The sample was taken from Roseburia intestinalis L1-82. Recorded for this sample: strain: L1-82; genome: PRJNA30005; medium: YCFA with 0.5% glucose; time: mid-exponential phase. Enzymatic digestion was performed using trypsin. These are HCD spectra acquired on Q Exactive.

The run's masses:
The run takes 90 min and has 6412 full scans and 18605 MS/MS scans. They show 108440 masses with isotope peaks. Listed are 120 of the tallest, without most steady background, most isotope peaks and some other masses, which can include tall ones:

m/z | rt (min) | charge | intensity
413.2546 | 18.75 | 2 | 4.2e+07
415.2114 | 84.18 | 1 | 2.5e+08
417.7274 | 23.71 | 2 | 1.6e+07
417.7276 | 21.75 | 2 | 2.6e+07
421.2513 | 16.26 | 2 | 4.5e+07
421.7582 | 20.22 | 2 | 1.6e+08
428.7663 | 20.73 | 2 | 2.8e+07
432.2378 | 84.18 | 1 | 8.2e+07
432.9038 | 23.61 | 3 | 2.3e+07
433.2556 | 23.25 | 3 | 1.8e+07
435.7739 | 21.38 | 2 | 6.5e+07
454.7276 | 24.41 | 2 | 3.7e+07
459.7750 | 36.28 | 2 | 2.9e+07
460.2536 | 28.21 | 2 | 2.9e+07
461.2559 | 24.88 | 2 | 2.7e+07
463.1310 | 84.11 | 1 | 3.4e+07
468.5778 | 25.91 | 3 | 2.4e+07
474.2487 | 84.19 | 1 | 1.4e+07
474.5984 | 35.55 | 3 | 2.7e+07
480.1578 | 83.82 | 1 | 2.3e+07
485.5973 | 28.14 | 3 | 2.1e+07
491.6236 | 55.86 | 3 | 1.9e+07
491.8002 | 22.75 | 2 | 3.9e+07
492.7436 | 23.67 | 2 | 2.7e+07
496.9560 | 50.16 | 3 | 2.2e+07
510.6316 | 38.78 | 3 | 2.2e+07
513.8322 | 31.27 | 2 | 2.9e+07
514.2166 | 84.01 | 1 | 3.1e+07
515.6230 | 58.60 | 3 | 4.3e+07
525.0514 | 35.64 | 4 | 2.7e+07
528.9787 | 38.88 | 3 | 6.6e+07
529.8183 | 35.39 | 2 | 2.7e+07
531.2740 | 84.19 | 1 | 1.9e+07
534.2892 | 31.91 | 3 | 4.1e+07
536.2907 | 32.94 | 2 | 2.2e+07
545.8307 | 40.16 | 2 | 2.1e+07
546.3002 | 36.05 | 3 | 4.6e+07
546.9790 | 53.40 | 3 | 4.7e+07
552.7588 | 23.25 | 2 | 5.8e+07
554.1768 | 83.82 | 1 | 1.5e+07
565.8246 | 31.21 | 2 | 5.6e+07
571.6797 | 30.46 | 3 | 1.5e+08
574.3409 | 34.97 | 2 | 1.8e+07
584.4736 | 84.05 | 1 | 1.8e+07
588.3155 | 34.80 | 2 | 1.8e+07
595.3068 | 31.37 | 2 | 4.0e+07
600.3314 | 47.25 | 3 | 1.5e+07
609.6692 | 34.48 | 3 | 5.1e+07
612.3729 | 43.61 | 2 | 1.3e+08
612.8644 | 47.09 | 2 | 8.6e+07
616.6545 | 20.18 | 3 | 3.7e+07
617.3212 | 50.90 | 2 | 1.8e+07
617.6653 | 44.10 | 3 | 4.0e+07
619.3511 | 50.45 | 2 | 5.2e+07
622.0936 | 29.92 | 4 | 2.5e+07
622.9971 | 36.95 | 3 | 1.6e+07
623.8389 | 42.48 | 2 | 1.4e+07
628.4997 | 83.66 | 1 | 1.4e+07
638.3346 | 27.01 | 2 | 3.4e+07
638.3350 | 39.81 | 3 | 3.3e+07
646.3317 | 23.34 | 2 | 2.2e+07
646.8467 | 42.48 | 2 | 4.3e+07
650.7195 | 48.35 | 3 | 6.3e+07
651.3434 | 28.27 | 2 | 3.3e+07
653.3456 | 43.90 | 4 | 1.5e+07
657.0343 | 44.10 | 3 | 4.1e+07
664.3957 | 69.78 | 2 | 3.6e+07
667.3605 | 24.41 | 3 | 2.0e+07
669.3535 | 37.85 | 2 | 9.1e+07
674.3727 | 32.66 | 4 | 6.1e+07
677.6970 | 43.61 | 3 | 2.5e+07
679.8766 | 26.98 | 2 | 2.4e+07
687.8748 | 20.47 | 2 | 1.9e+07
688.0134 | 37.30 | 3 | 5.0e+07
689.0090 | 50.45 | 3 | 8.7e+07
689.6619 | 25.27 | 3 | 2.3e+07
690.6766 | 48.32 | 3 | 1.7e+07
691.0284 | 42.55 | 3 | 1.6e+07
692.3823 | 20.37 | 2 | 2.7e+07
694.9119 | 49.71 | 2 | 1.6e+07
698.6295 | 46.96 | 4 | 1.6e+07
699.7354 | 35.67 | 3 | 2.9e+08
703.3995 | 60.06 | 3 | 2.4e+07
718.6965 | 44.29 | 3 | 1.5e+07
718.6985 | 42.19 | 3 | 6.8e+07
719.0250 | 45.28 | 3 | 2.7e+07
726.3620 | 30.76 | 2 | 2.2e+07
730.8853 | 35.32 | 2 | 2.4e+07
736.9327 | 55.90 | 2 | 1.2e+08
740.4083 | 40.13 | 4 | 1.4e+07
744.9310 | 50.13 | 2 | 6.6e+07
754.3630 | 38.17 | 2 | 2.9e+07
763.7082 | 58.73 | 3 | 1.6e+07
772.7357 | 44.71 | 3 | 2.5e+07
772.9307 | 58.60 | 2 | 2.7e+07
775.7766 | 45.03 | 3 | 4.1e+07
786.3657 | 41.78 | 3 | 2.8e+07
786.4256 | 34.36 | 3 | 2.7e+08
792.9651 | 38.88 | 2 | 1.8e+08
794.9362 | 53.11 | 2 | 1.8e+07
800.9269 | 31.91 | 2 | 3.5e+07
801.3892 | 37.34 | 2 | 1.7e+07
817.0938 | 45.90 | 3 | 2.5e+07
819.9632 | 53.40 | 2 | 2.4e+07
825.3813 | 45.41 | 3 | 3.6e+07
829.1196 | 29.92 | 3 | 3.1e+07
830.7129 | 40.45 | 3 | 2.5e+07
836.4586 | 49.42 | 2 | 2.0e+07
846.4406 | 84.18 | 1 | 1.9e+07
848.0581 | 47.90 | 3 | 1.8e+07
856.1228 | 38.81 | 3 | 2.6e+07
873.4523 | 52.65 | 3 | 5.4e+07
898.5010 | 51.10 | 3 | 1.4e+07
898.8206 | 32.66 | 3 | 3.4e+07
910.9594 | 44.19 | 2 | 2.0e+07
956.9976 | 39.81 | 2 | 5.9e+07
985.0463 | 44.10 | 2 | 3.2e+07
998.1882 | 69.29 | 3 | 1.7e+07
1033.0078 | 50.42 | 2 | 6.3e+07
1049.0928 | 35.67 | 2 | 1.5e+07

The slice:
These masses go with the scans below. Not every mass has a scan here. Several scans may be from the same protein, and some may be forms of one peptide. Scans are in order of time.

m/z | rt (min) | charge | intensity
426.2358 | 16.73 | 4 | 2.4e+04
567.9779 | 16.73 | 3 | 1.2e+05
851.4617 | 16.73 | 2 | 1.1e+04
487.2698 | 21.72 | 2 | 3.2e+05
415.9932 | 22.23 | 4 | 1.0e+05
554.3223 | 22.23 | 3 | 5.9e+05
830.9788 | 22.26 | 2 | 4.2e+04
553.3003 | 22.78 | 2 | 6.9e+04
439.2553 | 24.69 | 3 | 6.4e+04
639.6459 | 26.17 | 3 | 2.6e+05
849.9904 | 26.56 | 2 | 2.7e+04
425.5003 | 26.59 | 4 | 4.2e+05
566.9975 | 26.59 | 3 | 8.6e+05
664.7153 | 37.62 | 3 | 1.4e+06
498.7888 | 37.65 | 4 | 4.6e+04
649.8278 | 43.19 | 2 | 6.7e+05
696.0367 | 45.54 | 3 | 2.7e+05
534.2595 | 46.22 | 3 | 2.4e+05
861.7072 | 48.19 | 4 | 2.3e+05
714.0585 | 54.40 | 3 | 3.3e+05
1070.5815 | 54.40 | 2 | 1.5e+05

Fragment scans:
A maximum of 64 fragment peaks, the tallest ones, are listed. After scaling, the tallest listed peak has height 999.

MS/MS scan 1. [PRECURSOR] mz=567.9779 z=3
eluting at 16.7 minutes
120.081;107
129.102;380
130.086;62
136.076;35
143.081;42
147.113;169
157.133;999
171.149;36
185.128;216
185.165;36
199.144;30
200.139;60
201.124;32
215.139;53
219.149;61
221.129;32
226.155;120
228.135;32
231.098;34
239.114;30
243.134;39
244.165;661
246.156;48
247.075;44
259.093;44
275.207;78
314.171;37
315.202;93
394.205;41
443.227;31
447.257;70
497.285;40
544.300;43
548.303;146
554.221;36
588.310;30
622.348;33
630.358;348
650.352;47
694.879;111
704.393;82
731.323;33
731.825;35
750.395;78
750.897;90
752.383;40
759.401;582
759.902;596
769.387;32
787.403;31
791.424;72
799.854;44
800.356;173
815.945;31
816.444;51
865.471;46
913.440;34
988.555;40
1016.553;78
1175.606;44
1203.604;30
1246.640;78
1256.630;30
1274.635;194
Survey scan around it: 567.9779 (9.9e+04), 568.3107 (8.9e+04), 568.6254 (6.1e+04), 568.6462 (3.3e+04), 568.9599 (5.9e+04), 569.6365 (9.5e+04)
Proposed peptide: AIEEPRKEVSTFAPK, probability 0.99
Source protein: Polyribonucleotide nucleotidyltransferase (pnp, C7GDJ9)
Ions assigned:
immonium F	120.081
y1-H2O	129.102
y1-NH3	130.086
y1	147.113
a2	157.133
b2	185.128
IE-CO internal	215.139
y2-H2O	226.155
EE-CO internal	231.098
IE internal	243.134
y2	244.165
EE internal	259.093
b3	314.171
y3	315.202
y14^3	544.300
y11^2	630.358
y6	650.352
y12^2	694.879
y13-H2O^2	750.395
y13-H2O^2 13C	750.897
y13^2	759.401
y13^2 13C	759.902
y14^2	815.945
y14^2 13C	816.444

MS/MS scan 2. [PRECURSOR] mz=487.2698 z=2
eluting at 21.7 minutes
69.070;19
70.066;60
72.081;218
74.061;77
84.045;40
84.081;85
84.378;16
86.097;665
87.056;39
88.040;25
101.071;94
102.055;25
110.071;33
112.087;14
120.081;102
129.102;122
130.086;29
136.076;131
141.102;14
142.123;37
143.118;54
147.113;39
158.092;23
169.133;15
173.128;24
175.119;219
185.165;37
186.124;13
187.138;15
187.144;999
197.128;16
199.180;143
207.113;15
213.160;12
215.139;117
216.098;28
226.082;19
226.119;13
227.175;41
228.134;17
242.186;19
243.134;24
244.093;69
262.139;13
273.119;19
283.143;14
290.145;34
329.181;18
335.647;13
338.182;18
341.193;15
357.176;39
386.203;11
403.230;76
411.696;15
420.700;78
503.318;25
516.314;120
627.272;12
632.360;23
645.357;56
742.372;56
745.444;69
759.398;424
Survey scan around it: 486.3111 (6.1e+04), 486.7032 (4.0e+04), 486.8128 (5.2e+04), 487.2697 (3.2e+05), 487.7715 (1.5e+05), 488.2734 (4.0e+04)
Proposed peptide: TINEIIDR, probability 0.99
Source protein: Polyribonucleotide nucleotidyltransferase (pnp, C7GDJ9)
Ions assigned:
a1	74.061
immonium E-H2O	84.045
immonium L/I	86.097
immonium N	87.056
immonium D	88.040
immonium E	102.055
immonium R-NH3	112.087
y1-NH3	158.092
y1	175.119
a2	187.144
b2-H2O	197.128
II-CO internal	199.180
b2	215.139
NE-CO internal	216.098
NE-H2O internal	226.082
II internal	227.175
IN internal	228.134
EI internal	243.134
NE internal	244.093
y2-NH3	273.119
y2	290.145
b3	329.181
INE internal	357.176
y3-NH3	386.203
y3	403.230
y4	516.314
y5	645.357
y6-NH3	742.372
y6	759.398

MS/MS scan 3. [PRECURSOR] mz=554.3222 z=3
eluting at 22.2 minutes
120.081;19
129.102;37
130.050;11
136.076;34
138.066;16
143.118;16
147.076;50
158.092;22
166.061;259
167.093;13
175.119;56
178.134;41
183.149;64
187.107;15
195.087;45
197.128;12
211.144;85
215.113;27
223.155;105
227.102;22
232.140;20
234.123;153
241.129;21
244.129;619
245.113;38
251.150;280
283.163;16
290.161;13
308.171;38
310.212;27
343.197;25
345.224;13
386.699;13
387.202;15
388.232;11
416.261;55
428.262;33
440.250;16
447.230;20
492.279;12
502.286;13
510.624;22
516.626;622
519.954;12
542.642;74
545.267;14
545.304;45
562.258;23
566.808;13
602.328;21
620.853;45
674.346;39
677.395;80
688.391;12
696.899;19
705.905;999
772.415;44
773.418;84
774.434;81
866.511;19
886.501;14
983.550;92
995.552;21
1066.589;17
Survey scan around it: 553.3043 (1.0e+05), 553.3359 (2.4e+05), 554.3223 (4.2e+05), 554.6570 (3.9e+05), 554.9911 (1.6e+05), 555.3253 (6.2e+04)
Proposed peptide: IHGLTRPIVEEAIGR, probability 0.99
Source protein: Polyribonucleotide nucleotidyltransferase (pnp, C7GDJ9)
Ions assigned:
y1-NH3	158.092
HG-CO internal	167.093
y1	175.119
PI-CO internal	183.149
HG internal	195.087
PI internal	211.144
y2-NH3	215.113
a2	223.155
y2	232.140
b2	251.150
b3-H2O	290.161
b3	308.171
PIV internal	310.212
y3	345.224
b7^2	388.232
y4	416.261
GLTR internal	428.262
y9^2	492.279
y14^3	516.626
y5	545.304
y11^2	620.853
y6	674.346
y12^2	677.395
y13-H2O^2	696.899
y13^2	705.905
y7	773.418
y14^2	774.434
y8	886.501
y9	983.550

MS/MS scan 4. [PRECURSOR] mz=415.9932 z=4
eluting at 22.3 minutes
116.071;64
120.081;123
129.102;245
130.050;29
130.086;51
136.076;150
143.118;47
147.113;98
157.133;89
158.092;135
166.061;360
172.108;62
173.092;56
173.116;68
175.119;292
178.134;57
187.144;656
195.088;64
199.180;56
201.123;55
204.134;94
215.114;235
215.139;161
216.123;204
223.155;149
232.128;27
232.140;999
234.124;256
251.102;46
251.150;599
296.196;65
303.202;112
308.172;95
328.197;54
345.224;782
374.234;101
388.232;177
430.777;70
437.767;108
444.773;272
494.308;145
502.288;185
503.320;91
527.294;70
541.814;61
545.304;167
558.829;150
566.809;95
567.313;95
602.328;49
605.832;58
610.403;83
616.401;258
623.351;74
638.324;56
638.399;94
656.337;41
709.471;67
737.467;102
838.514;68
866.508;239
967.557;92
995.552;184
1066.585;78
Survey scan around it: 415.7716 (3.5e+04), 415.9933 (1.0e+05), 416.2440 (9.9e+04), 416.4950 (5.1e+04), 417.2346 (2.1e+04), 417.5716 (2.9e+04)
Same neutral mass as scan 3, at another charge and at about the same time. Shared peaks include that scan's b2, b3, b7^2, y1, y2, y3 and y5.
Proposed peptide: IHGLTRPIVEEAIGR, probability 0.99
Source protein: Polyribonucleotide nucleotidyltransferase (pnp, C7GDJ9)
Ions assigned:
y1-NH3	158.092
y3^2	173.116
y1	175.119
LT-CO internal	187.144
HG internal	195.088
y2-NH3	215.114
LT internal	215.139
a2	223.155
y2	232.140
b2	251.150
b3	308.172
y3-NH3	328.197
y3	345.224
b7^2	388.232
b8^2	444.773
b9^2	494.308
y5-H2O	527.294
y5	545.304
b10^2	558.829
b11^2	623.351
y6-H2O	656.337

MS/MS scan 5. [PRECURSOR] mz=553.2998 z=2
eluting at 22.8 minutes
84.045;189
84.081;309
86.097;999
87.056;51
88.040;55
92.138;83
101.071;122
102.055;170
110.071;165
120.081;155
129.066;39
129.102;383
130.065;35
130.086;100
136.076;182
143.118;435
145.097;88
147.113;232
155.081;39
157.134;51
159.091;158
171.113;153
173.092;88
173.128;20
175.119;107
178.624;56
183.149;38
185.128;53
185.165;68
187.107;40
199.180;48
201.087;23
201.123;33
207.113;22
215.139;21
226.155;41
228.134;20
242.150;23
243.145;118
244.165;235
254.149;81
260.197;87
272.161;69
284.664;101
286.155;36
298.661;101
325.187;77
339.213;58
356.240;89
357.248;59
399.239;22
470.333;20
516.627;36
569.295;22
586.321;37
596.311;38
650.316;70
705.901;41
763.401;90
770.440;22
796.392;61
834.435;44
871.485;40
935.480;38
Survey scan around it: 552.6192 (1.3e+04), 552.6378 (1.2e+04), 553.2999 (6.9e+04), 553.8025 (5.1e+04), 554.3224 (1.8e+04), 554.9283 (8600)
Proposed peptide: GITAIQM[Oxidation]DIK, probability 0.99
Source protein: Polyribonucleotide nucleotidyltransferase (pnp, C7GDJ9)
Ions assigned:
immonium Q-NH3	84.045
immonium K-NH3	84.081
immonium L/I	86.097
immonium D	88.040
immonium Q	101.071
y1-H2O	129.102
y1-NH3	130.086
a2	143.118
TA-CO internal	145.097
y1	147.113
TA-H2O internal	155.081
AI-CO internal	157.134
b2	171.113
TA internal	173.092
AI internal	185.128
IT internal	215.139
IQ internal	242.150
a3	244.165
b3-H2O	254.149
y2	260.197
b3	272.161
b4-H2O	325.187
y5-CH4SO	586.321
y5	650.316
y6	763.401
y7-CH4SO	770.440
y7	834.435
y8-CH4SO	871.485
y8	935.480

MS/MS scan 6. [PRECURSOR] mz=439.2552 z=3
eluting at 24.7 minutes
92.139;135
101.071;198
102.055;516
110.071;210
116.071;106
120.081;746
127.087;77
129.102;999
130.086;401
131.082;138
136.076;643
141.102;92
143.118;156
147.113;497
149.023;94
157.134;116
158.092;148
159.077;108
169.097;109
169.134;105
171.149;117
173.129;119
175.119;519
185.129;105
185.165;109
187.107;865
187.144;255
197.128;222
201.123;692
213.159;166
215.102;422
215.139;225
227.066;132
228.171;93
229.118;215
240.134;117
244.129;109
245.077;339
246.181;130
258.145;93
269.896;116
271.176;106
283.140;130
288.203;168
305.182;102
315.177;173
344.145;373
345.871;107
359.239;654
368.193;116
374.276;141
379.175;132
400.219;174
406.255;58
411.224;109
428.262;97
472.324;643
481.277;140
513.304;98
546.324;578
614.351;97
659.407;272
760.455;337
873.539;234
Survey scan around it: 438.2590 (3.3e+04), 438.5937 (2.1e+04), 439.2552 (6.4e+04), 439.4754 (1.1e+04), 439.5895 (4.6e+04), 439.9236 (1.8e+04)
Proposed peptide: VEDVLTLGDKVK, probability 0.99
Source protein: Polyribonucleotide nucleotidyltransferase (pnp, C7GDJ9)
Ions assigned:
immonium E	102.055
y1-H2O	129.102
y1-NH3	130.086
y1	147.113
a2	201.123
y2-H2O	228.171
b2	229.118
y2	246.181
b3	344.145
y3	374.276
GDKV internal	400.219
y5	546.324
y6	659.407
y7	760.455
y8	873.539

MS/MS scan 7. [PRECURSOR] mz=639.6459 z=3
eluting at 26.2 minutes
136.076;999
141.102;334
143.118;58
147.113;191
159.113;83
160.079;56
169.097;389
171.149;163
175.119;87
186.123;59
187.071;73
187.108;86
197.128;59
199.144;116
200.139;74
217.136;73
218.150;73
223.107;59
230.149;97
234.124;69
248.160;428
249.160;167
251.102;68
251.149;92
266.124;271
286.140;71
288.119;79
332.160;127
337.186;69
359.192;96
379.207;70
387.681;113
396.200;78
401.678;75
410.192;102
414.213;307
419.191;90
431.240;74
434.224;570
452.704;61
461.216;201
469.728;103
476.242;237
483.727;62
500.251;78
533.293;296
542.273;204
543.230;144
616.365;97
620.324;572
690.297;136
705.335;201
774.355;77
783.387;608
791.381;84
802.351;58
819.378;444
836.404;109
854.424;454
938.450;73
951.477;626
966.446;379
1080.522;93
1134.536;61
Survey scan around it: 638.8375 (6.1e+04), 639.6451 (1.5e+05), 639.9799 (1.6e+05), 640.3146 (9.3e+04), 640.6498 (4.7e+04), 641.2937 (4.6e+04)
Proposed peptide: YIHQYNFPAYSVGETK, probability 0.99
Source protein: Polyribonucleotide nucleotidyltransferase (pnp, C7GDJ9)
Ions assigned:
immonium Y	136.076
PA-CO internal	141.102
y1	147.113
SV-CO internal	159.113
PA internal	169.097
GE internal	187.071
SV internal	187.108
YS-CO internal	223.107
y2-H2O	230.149
y2	248.160
a2	249.160
YS internal	251.102
IH internal	251.149
HQ internal	266.124
VGE internal	286.140
GET internal	288.119
PAY internal	332.160
y3-H2O	359.192
IHQ internal	379.207
b3-H2O	396.200
b6-NH3^2	401.678
b6^2	410.192
b3	414.213
PAYS internal	419.191
y4	434.224
y9^2	476.242
b7^2	483.727
y5	533.293
b4	542.273
HQYN internal	543.230
y6	620.324
b5	705.335
y7	783.387
a6	791.381
b6-NH3	802.351
b6	819.378
y8	854.424
a7	938.450
y9	951.477
b7	966.446
b9	1134.536

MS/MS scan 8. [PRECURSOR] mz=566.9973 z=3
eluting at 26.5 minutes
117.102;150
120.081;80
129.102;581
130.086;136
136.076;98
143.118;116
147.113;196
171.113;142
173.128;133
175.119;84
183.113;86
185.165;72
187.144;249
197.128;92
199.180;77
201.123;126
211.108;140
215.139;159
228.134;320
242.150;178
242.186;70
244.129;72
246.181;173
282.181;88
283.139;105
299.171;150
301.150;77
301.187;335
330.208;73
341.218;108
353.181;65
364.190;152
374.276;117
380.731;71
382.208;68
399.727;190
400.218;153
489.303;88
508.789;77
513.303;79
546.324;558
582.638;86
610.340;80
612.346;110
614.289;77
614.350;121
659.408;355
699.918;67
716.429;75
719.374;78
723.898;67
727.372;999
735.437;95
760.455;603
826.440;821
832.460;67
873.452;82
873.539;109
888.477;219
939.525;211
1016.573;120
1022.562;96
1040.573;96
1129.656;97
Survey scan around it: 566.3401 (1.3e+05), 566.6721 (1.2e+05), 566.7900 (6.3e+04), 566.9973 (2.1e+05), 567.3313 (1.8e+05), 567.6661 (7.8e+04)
Relative to scan 6, this peptide measures about 383.23 Da heavier. Shared peaks include that scan's y1, y2, y3, y5, y6, y7 and y8. Moved by the same mass: that scan's b2 to 612.346 (b5 here), b3 to 727.372 (b6 here).
Proposed peptide: INRVEDVLTLGDKVK, probability 0.99
Source protein: Polyribonucleotide nucleotidyltransferase (pnp, C7GDJ9)
Ions assigned:
y1-H2O	129.102
y1-NH3	130.086
LG-CO internal	143.118
y1	147.113
LG internal	171.113
LT-CO internal	187.144
LT-H2O internal	197.128
b2-NH3	211.108
LT internal	215.139
b2	228.134
DK internal	244.129
y2	246.181
GDK internal	301.150
y6^2	330.208
b6^2	364.190
y3	374.276
y7^2	380.731
GDKV internal	400.218
y4	489.303
y5	546.324
b5	612.346
y6	659.408
b6	727.372
y7	760.455
b7	826.440
y8	873.539
b8	939.525
b9-H2O	1022.562
b9	1040.573

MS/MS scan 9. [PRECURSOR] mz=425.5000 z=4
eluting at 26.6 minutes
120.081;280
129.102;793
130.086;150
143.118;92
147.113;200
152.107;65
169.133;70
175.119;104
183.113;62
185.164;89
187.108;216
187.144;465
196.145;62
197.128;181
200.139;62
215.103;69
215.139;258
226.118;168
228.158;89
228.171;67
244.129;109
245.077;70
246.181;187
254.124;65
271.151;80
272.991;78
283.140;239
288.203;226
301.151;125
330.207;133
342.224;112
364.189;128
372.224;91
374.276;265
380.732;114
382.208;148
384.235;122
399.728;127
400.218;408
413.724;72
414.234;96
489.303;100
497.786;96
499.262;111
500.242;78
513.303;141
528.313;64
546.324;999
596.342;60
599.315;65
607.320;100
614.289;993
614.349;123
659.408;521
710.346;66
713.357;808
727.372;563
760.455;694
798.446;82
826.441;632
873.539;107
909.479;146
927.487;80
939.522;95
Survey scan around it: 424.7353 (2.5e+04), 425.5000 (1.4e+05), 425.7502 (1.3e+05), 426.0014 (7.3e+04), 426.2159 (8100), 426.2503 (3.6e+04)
Same neutral mass as scan 8, at another charge and at about the same time. Shared peaks include scan 8's y3, y4, y5, y6, y6^2, y7, y7^2 and y8.
Proposed peptide: INRVEDVLTLGDKVK, probability 0.99
Source protein: Polyribonucleotide nucleotidyltransferase (pnp, C7GDJ9)
Ions assigned:
y1-H2O	129.102
y1-NH3	130.086
y1	147.113
DV-CO internal	187.108
LT-CO internal	187.144
LT-H2O internal	197.128
a2	200.139
DV internal	215.103
LT internal	215.139
y2-H2O	228.171
DK internal	244.129
ED internal	245.077
y2	246.181
NR internal	271.151
GDK internal	301.151
y6^2	330.207
b6^2	364.189
y3	374.276
y7^2	380.732
b3	384.235
GDKV internal	400.218
b7^2	413.724
LGDK internal	414.234
y4	489.303
NRVE internal	499.262
y5-H2O	528.313
y5	546.324
y6	659.408
b6-NH3	710.346
b6	727.372
y7	760.455
a7	798.446
b7	826.441
y8	873.539
b8	939.522

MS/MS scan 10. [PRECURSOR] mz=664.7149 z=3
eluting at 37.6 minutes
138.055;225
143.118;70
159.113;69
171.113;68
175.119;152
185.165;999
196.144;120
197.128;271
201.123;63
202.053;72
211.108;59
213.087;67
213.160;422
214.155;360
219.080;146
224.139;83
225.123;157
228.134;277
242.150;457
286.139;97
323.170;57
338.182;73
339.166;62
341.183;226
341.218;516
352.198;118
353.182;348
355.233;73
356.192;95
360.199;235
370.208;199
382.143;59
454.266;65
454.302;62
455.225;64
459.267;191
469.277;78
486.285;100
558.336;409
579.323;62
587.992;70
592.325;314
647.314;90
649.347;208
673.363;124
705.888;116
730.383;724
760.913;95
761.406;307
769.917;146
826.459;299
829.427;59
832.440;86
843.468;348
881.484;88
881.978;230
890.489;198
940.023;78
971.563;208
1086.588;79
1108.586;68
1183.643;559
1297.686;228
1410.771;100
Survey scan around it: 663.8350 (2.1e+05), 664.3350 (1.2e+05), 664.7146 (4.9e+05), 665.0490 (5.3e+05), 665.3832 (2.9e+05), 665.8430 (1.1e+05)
Proposed peptide: IVQIQINPDKIGDVVGQR, probability 0.99
Source protein: Polyribonucleotide nucleotidyltransferase (pnp, C7GDJ9)
Ions assigned:
IG-CO internal	143.118
IG internal	171.113
y1	175.119
a2	185.165
PD internal	213.087
b2	213.160
QI-CO internal	214.155
VQ internal	228.134
QI internal	242.150
IGD internal	286.139
PDK internal	341.183
b3	341.218
IQI internal	355.233
QIN internal	356.192
y3	360.199
QIQ internal	370.208
PDKI internal	454.266
b4	454.302
NPDK internal	455.225
y4	459.267
VQIQ internal	469.277
y9^2	486.285
y5	558.336
y11^2	592.325
y12^2	649.347
y6	673.363
y13^2	705.888
y7	730.383
y14-H2O^2	760.913
y14-NH3^2	761.406
y14^2	769.917
y15^2	826.459
y8	843.468
y16-H2O^2	881.484
y16-NH3^2	881.978
y16^2	890.489
y17^2	940.023
y9	971.563
y10	1086.588
y11	1183.643
y12	1297.686
y13	1410.771

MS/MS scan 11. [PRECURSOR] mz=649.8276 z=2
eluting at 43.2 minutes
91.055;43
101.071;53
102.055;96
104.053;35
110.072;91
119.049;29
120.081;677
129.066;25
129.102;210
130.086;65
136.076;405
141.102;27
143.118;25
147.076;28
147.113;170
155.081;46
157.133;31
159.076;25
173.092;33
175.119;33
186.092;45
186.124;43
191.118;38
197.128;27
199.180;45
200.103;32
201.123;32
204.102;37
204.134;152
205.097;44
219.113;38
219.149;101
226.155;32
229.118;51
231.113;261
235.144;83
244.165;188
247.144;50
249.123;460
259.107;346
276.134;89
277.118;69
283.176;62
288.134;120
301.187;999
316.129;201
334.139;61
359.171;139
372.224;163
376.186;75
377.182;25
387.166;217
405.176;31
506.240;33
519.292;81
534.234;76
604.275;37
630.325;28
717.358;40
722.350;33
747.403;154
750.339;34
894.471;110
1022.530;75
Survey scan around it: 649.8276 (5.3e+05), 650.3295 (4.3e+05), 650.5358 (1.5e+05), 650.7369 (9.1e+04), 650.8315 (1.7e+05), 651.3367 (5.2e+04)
Proposed peptide: EFGAFVEFAPGK, probability 0.99
Source protein: Polyribonucleotide nucleotidyltransferase (pnp, C7GDJ9)
Ions assigned:
GA-CO internal	101.071
a1	102.055
immonium F	120.081
GA internal	129.066
y1-H2O	129.102
y1-NH3	130.086
y1	147.113
PG internal	155.081
y2-H2O	186.124
AF-CO internal	191.118
VE-CO internal	201.123
y2	204.134
FG internal	205.097
AF internal	219.113
FV-CO internal	219.149
VE internal	229.118
FV internal	247.144
a2	249.123
b2-H2O	259.107
FGA internal	276.134
b2	277.118
y3-H2O	283.176
y3	301.187
b3-H2O	316.129
b3	334.139
y4	372.224
FVE internal	376.186
a4	377.182
b4-H2O	387.166
b4	405.176
y5	519.292
b5-H2O	534.234
y6-H2O	630.325
y7	747.403
y8	894.471
y10	1022.530

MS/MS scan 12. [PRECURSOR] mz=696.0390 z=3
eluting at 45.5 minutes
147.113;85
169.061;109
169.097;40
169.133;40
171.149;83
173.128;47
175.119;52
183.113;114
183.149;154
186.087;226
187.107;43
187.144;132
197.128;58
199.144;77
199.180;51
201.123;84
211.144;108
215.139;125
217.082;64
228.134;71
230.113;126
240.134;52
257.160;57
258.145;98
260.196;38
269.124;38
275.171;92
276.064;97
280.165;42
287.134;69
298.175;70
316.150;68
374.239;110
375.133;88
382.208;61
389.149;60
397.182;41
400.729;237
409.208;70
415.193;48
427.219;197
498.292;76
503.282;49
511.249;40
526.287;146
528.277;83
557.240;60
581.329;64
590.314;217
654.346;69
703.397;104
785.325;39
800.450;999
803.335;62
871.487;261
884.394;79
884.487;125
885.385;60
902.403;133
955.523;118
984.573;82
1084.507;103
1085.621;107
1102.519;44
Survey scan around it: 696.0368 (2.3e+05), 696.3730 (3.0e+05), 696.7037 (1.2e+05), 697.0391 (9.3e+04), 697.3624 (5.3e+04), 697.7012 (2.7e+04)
Proposed peptide: GQTQIC[Carbamidomethyl]DVVTLAPLSEVQK, probability 0.99
Source protein: Polyribonucleotide nucleotidyltransferase (pnp, C7GDJ9)
Ions assigned:
y1	147.113
b2-NH3	169.061
AP internal	169.097
VV-CO internal	171.149
VT-CO internal	173.128
VT-H2O internal	183.113
PL-CO internal	183.149
b2	186.087
TL-CO internal	187.144
TL-H2O internal	197.128
VV internal	199.144
VT internal	201.123
PL internal	211.144
TL internal	215.139
SE internal	217.082
VQ internal	228.134
QT internal	230.113
y2-H2O	257.160
y2-NH3	258.145
b3-H2O	269.124
y2	275.171
C[Carbamidomethyl]D internal	276.064
PLS-H2O internal	280.165
b3	287.134
PLS internal	298.175
SEV internal	316.150
y3	374.239
C[Carbamidomethyl]DV internal	375.133
IC[Carbamidomethyl]D internal	389.149
b4-H2O	397.182
y7^2	400.729
b4	415.193
PLSE internal	427.219
y4	503.282
b5-NH3	511.249
PLSEV internal	526.287
b5	528.277
y5	590.314
PLSEVQ internal	654.346
y6	703.397
b7-H2O	785.325
y7	800.450
b7	803.335
y8	871.487
b8-H2O	884.394
b8	902.403
y9	984.573
b10-H2O	1084.507
y10	1085.621
b10	1102.519

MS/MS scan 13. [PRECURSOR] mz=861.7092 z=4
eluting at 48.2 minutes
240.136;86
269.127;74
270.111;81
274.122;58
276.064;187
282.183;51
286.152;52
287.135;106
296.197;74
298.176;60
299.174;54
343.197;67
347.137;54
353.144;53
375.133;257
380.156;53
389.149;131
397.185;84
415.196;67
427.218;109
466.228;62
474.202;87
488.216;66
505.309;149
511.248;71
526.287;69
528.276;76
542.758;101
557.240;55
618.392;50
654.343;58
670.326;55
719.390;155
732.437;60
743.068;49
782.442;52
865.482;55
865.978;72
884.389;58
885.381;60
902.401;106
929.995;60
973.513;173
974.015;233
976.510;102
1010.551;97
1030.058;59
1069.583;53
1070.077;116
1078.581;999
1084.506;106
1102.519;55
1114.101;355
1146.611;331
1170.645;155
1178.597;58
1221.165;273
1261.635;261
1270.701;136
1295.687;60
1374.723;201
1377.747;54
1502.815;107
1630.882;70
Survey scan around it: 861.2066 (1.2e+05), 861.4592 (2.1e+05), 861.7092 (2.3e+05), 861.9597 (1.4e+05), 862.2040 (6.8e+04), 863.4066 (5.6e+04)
Proposed peptide: GQTQIC[Carbamidomethyl]DVVTLAPLSEVQKIDGLDENITTKR picked at isotope +2, probability 0.99
Source protein: Polyribonucleotide nucleotidyltransferase (pnp, C7GDJ9)
Ions assigned:
b3-H2O	269.127
b3-NH3	270.111
IC[Carbamidomethyl] internal	274.122
C[Carbamidomethyl]D internal	276.064
LAP internal	282.183
b3	287.135
PLS internal	298.176
TQI internal	343.197
C[Carbamidomethyl]DV internal	375.133
IC[Carbamidomethyl]D internal	389.149
b4-H2O	397.185
b4	415.196
PLSE internal	427.218
C[Carbamidomethyl]DVV internal	474.202
IC[Carbamidomethyl]DV internal	488.216
y4	505.309
b5-NH3	511.248
PLSEV internal	526.287
b5	528.276
y5	618.392
PLSEVQ internal	654.343
y19^3	719.390
y6	732.437
y20^3	743.068
y15^2	865.482
y15^2 13C	865.978
b8-H2O	884.389
b8-NH3	885.381
b8	902.401
y16^2	929.995
y17^2	973.513
y17^2 13C	974.015
y8	976.510
y18^2	1030.058
y19-H2O^2	1069.583
y19-NH3^2	1070.077
y19^2	1078.581
b10-H2O	1084.506
b10	1102.519
y20^2	1114.101
y10	1146.611
y21^2	1170.645
y22^2	1221.165
y11	1261.635
y23^2	1270.701
y12	1374.723
y25^2	1377.747
y13	1502.815
y14	1630.882

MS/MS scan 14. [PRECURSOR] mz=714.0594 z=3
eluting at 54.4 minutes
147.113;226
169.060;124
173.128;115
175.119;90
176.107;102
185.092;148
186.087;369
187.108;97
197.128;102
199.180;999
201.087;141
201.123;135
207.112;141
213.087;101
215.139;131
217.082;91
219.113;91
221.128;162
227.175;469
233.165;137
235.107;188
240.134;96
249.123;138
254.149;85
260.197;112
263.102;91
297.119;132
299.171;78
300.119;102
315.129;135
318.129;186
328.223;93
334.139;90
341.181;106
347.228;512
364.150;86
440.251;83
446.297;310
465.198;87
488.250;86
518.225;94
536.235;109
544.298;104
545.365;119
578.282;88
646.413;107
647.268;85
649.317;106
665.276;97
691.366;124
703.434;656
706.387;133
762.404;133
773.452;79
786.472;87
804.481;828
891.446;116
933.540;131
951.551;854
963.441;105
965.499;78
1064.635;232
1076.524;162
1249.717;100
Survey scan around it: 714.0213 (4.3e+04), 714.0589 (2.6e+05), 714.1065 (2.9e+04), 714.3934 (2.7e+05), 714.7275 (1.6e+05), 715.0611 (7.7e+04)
Proposed peptide: IITTDFAEGQIFTGTVVSIK, probability 0.99
Source protein: Polyribonucleotide nucleotidyltransferase (pnp, C7GDJ9)
Ions assigned:
y1	147.113
TV-CO internal	173.128
GQ internal	186.087
VS internal	187.108
a2	199.180
AE internal	201.087
TV internal	201.123
y4-NH3^2	215.139
TD internal	217.082
FA internal	219.113
FT-CO internal	221.128
b2	227.175
DF-CO internal	235.107
FT internal	249.123
y2	260.197
DF internal	263.102
EGQ-H2O internal	297.119
GQI internal	299.171
TTD-H2O internal	300.119
EGQ internal	315.129
TTD internal	318.129
b3	328.223
DFA internal	334.139
y3	347.228
TDF internal	364.150
y4	446.297
TTDF internal	465.198
b5	544.298
y5	545.365
y6	646.413
b6	691.366
y7	703.434
b7	762.404
y8-H2O	786.472
y8	804.481
b8	891.446
y9-H2O	933.540
y9	951.551
y10	1064.635
b10	1076.524
y12	1249.717

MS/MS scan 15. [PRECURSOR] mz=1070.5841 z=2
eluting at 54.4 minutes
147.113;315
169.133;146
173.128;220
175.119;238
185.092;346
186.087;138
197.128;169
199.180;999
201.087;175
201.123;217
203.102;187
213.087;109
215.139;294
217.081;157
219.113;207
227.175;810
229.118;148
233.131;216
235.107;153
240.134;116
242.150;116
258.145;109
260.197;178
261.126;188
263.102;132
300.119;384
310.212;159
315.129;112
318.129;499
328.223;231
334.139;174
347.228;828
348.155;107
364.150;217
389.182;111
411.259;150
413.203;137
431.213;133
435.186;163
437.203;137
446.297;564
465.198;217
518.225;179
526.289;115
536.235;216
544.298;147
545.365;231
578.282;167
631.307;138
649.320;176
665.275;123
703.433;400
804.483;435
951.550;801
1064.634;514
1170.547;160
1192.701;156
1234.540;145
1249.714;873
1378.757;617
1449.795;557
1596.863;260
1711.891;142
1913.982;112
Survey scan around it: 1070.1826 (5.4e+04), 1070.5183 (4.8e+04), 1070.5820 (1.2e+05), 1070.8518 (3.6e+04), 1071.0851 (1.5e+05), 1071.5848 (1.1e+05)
Same neutral mass as scan 14, in a different charge state and at about the same time. Recurring here: scan 14's y3, y4, y5, y7, y8, y9, y10 and y12.
Proposed peptide: IITTDFAEGQIFTGTVVSIK, probability 0.99
Source protein: Polyribonucleotide nucleotidyltransferase (pnp, C7GDJ9)
Ions assigned:
y1	147.113
TV-CO internal	173.128
TT-H2O internal	185.092
GQ internal	186.087
IT-H2O internal	197.128
a2	199.180
AE internal	201.087
TV internal	201.123
TT internal	203.102
IT internal	215.139
TD internal	217.081
FA internal	219.113
b2	227.175
DF-CO internal	235.107
GTV-H2O internal	240.134
QI internal	242.150
GTV internal	258.145
y2	260.197
DF internal	263.102
TTD-H2O internal	300.119
b3-H2O	310.212
EGQ internal	315.129
TTD internal	318.129
b3	328.223
DFA internal	334.139
y3	347.228
FAE internal	348.155
TDF internal	364.150
b4-H2O	411.259
ITTD internal	431.213
TDFA internal	435.186
y4	446.297
TTDF internal	465.198
b5-H2O	526.289
b5	544.298
y5	545.365
y7	703.433
y8	804.483
y9	951.550
y10	1064.634
y11	1192.701
y12	1249.714
y13	1378.757
y14	1449.795
y15	1596.863
y16	1711.891
y18	1913.982

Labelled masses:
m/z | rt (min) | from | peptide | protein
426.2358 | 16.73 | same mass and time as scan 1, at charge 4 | AIEEPRKEVSTFAPK | pnp
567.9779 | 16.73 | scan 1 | AIEEPRKEVSTFAPK | pnp
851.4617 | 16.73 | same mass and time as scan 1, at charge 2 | AIEEPRKEVSTFAPK | pnp
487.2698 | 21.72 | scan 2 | TINEIIDR | pnp
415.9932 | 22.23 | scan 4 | IHGLTRPIVEEAIGR | pnp
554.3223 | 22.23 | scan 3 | IHGLTRPIVEEAIGR | pnp
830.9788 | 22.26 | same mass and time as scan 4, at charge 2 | IHGLTRPIVEEAIGR | pnp
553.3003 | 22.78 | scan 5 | GITAIQM[Oxidation]DIK | pnp
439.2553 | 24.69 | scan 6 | VEDVLTLGDKVK | pnp
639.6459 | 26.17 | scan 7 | YIHQYNFPAYSVGETK | pnp
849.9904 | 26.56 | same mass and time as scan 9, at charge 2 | INRVEDVLTLGDKVK | pnp
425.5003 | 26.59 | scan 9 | INRVEDVLTLGDKVK | pnp
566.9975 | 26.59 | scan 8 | INRVEDVLTLGDKVK | pnp
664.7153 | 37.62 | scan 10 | IVQIQINPDKIGDVVGQR | pnp
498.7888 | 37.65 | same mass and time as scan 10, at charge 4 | IVQIQINPDKIGDVVGQR | pnp
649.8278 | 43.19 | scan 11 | EFGAFVEFAPGK | pnp
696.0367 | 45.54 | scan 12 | GQTQIC[Carbamidomethyl]DVVTLAPLSEVQK | pnp
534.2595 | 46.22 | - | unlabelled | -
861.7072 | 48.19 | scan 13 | GQTQIC[Carbamidomethyl]DVVTLAPLSEVQKIDGLDENITTKR picked at isotope +2 | pnp
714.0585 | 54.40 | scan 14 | IITTDFAEGQIFTGTVVSIK | pnp
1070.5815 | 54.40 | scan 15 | IITTDFAEGQIFTGTVVSIK | pnp

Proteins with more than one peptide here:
- Scans 1, 2, 3, 4, 5, 6, 7, 8, 9, 10, 11, 12, 13, 14 and 15: 12 peptides of Polyribonucleotide nucleotidyltransferase (pnp, C7GDJ9). These scans cover residues 365-411, 523-547, 563-595, 598-605, 637-668 and 682-696 of its 719 residues.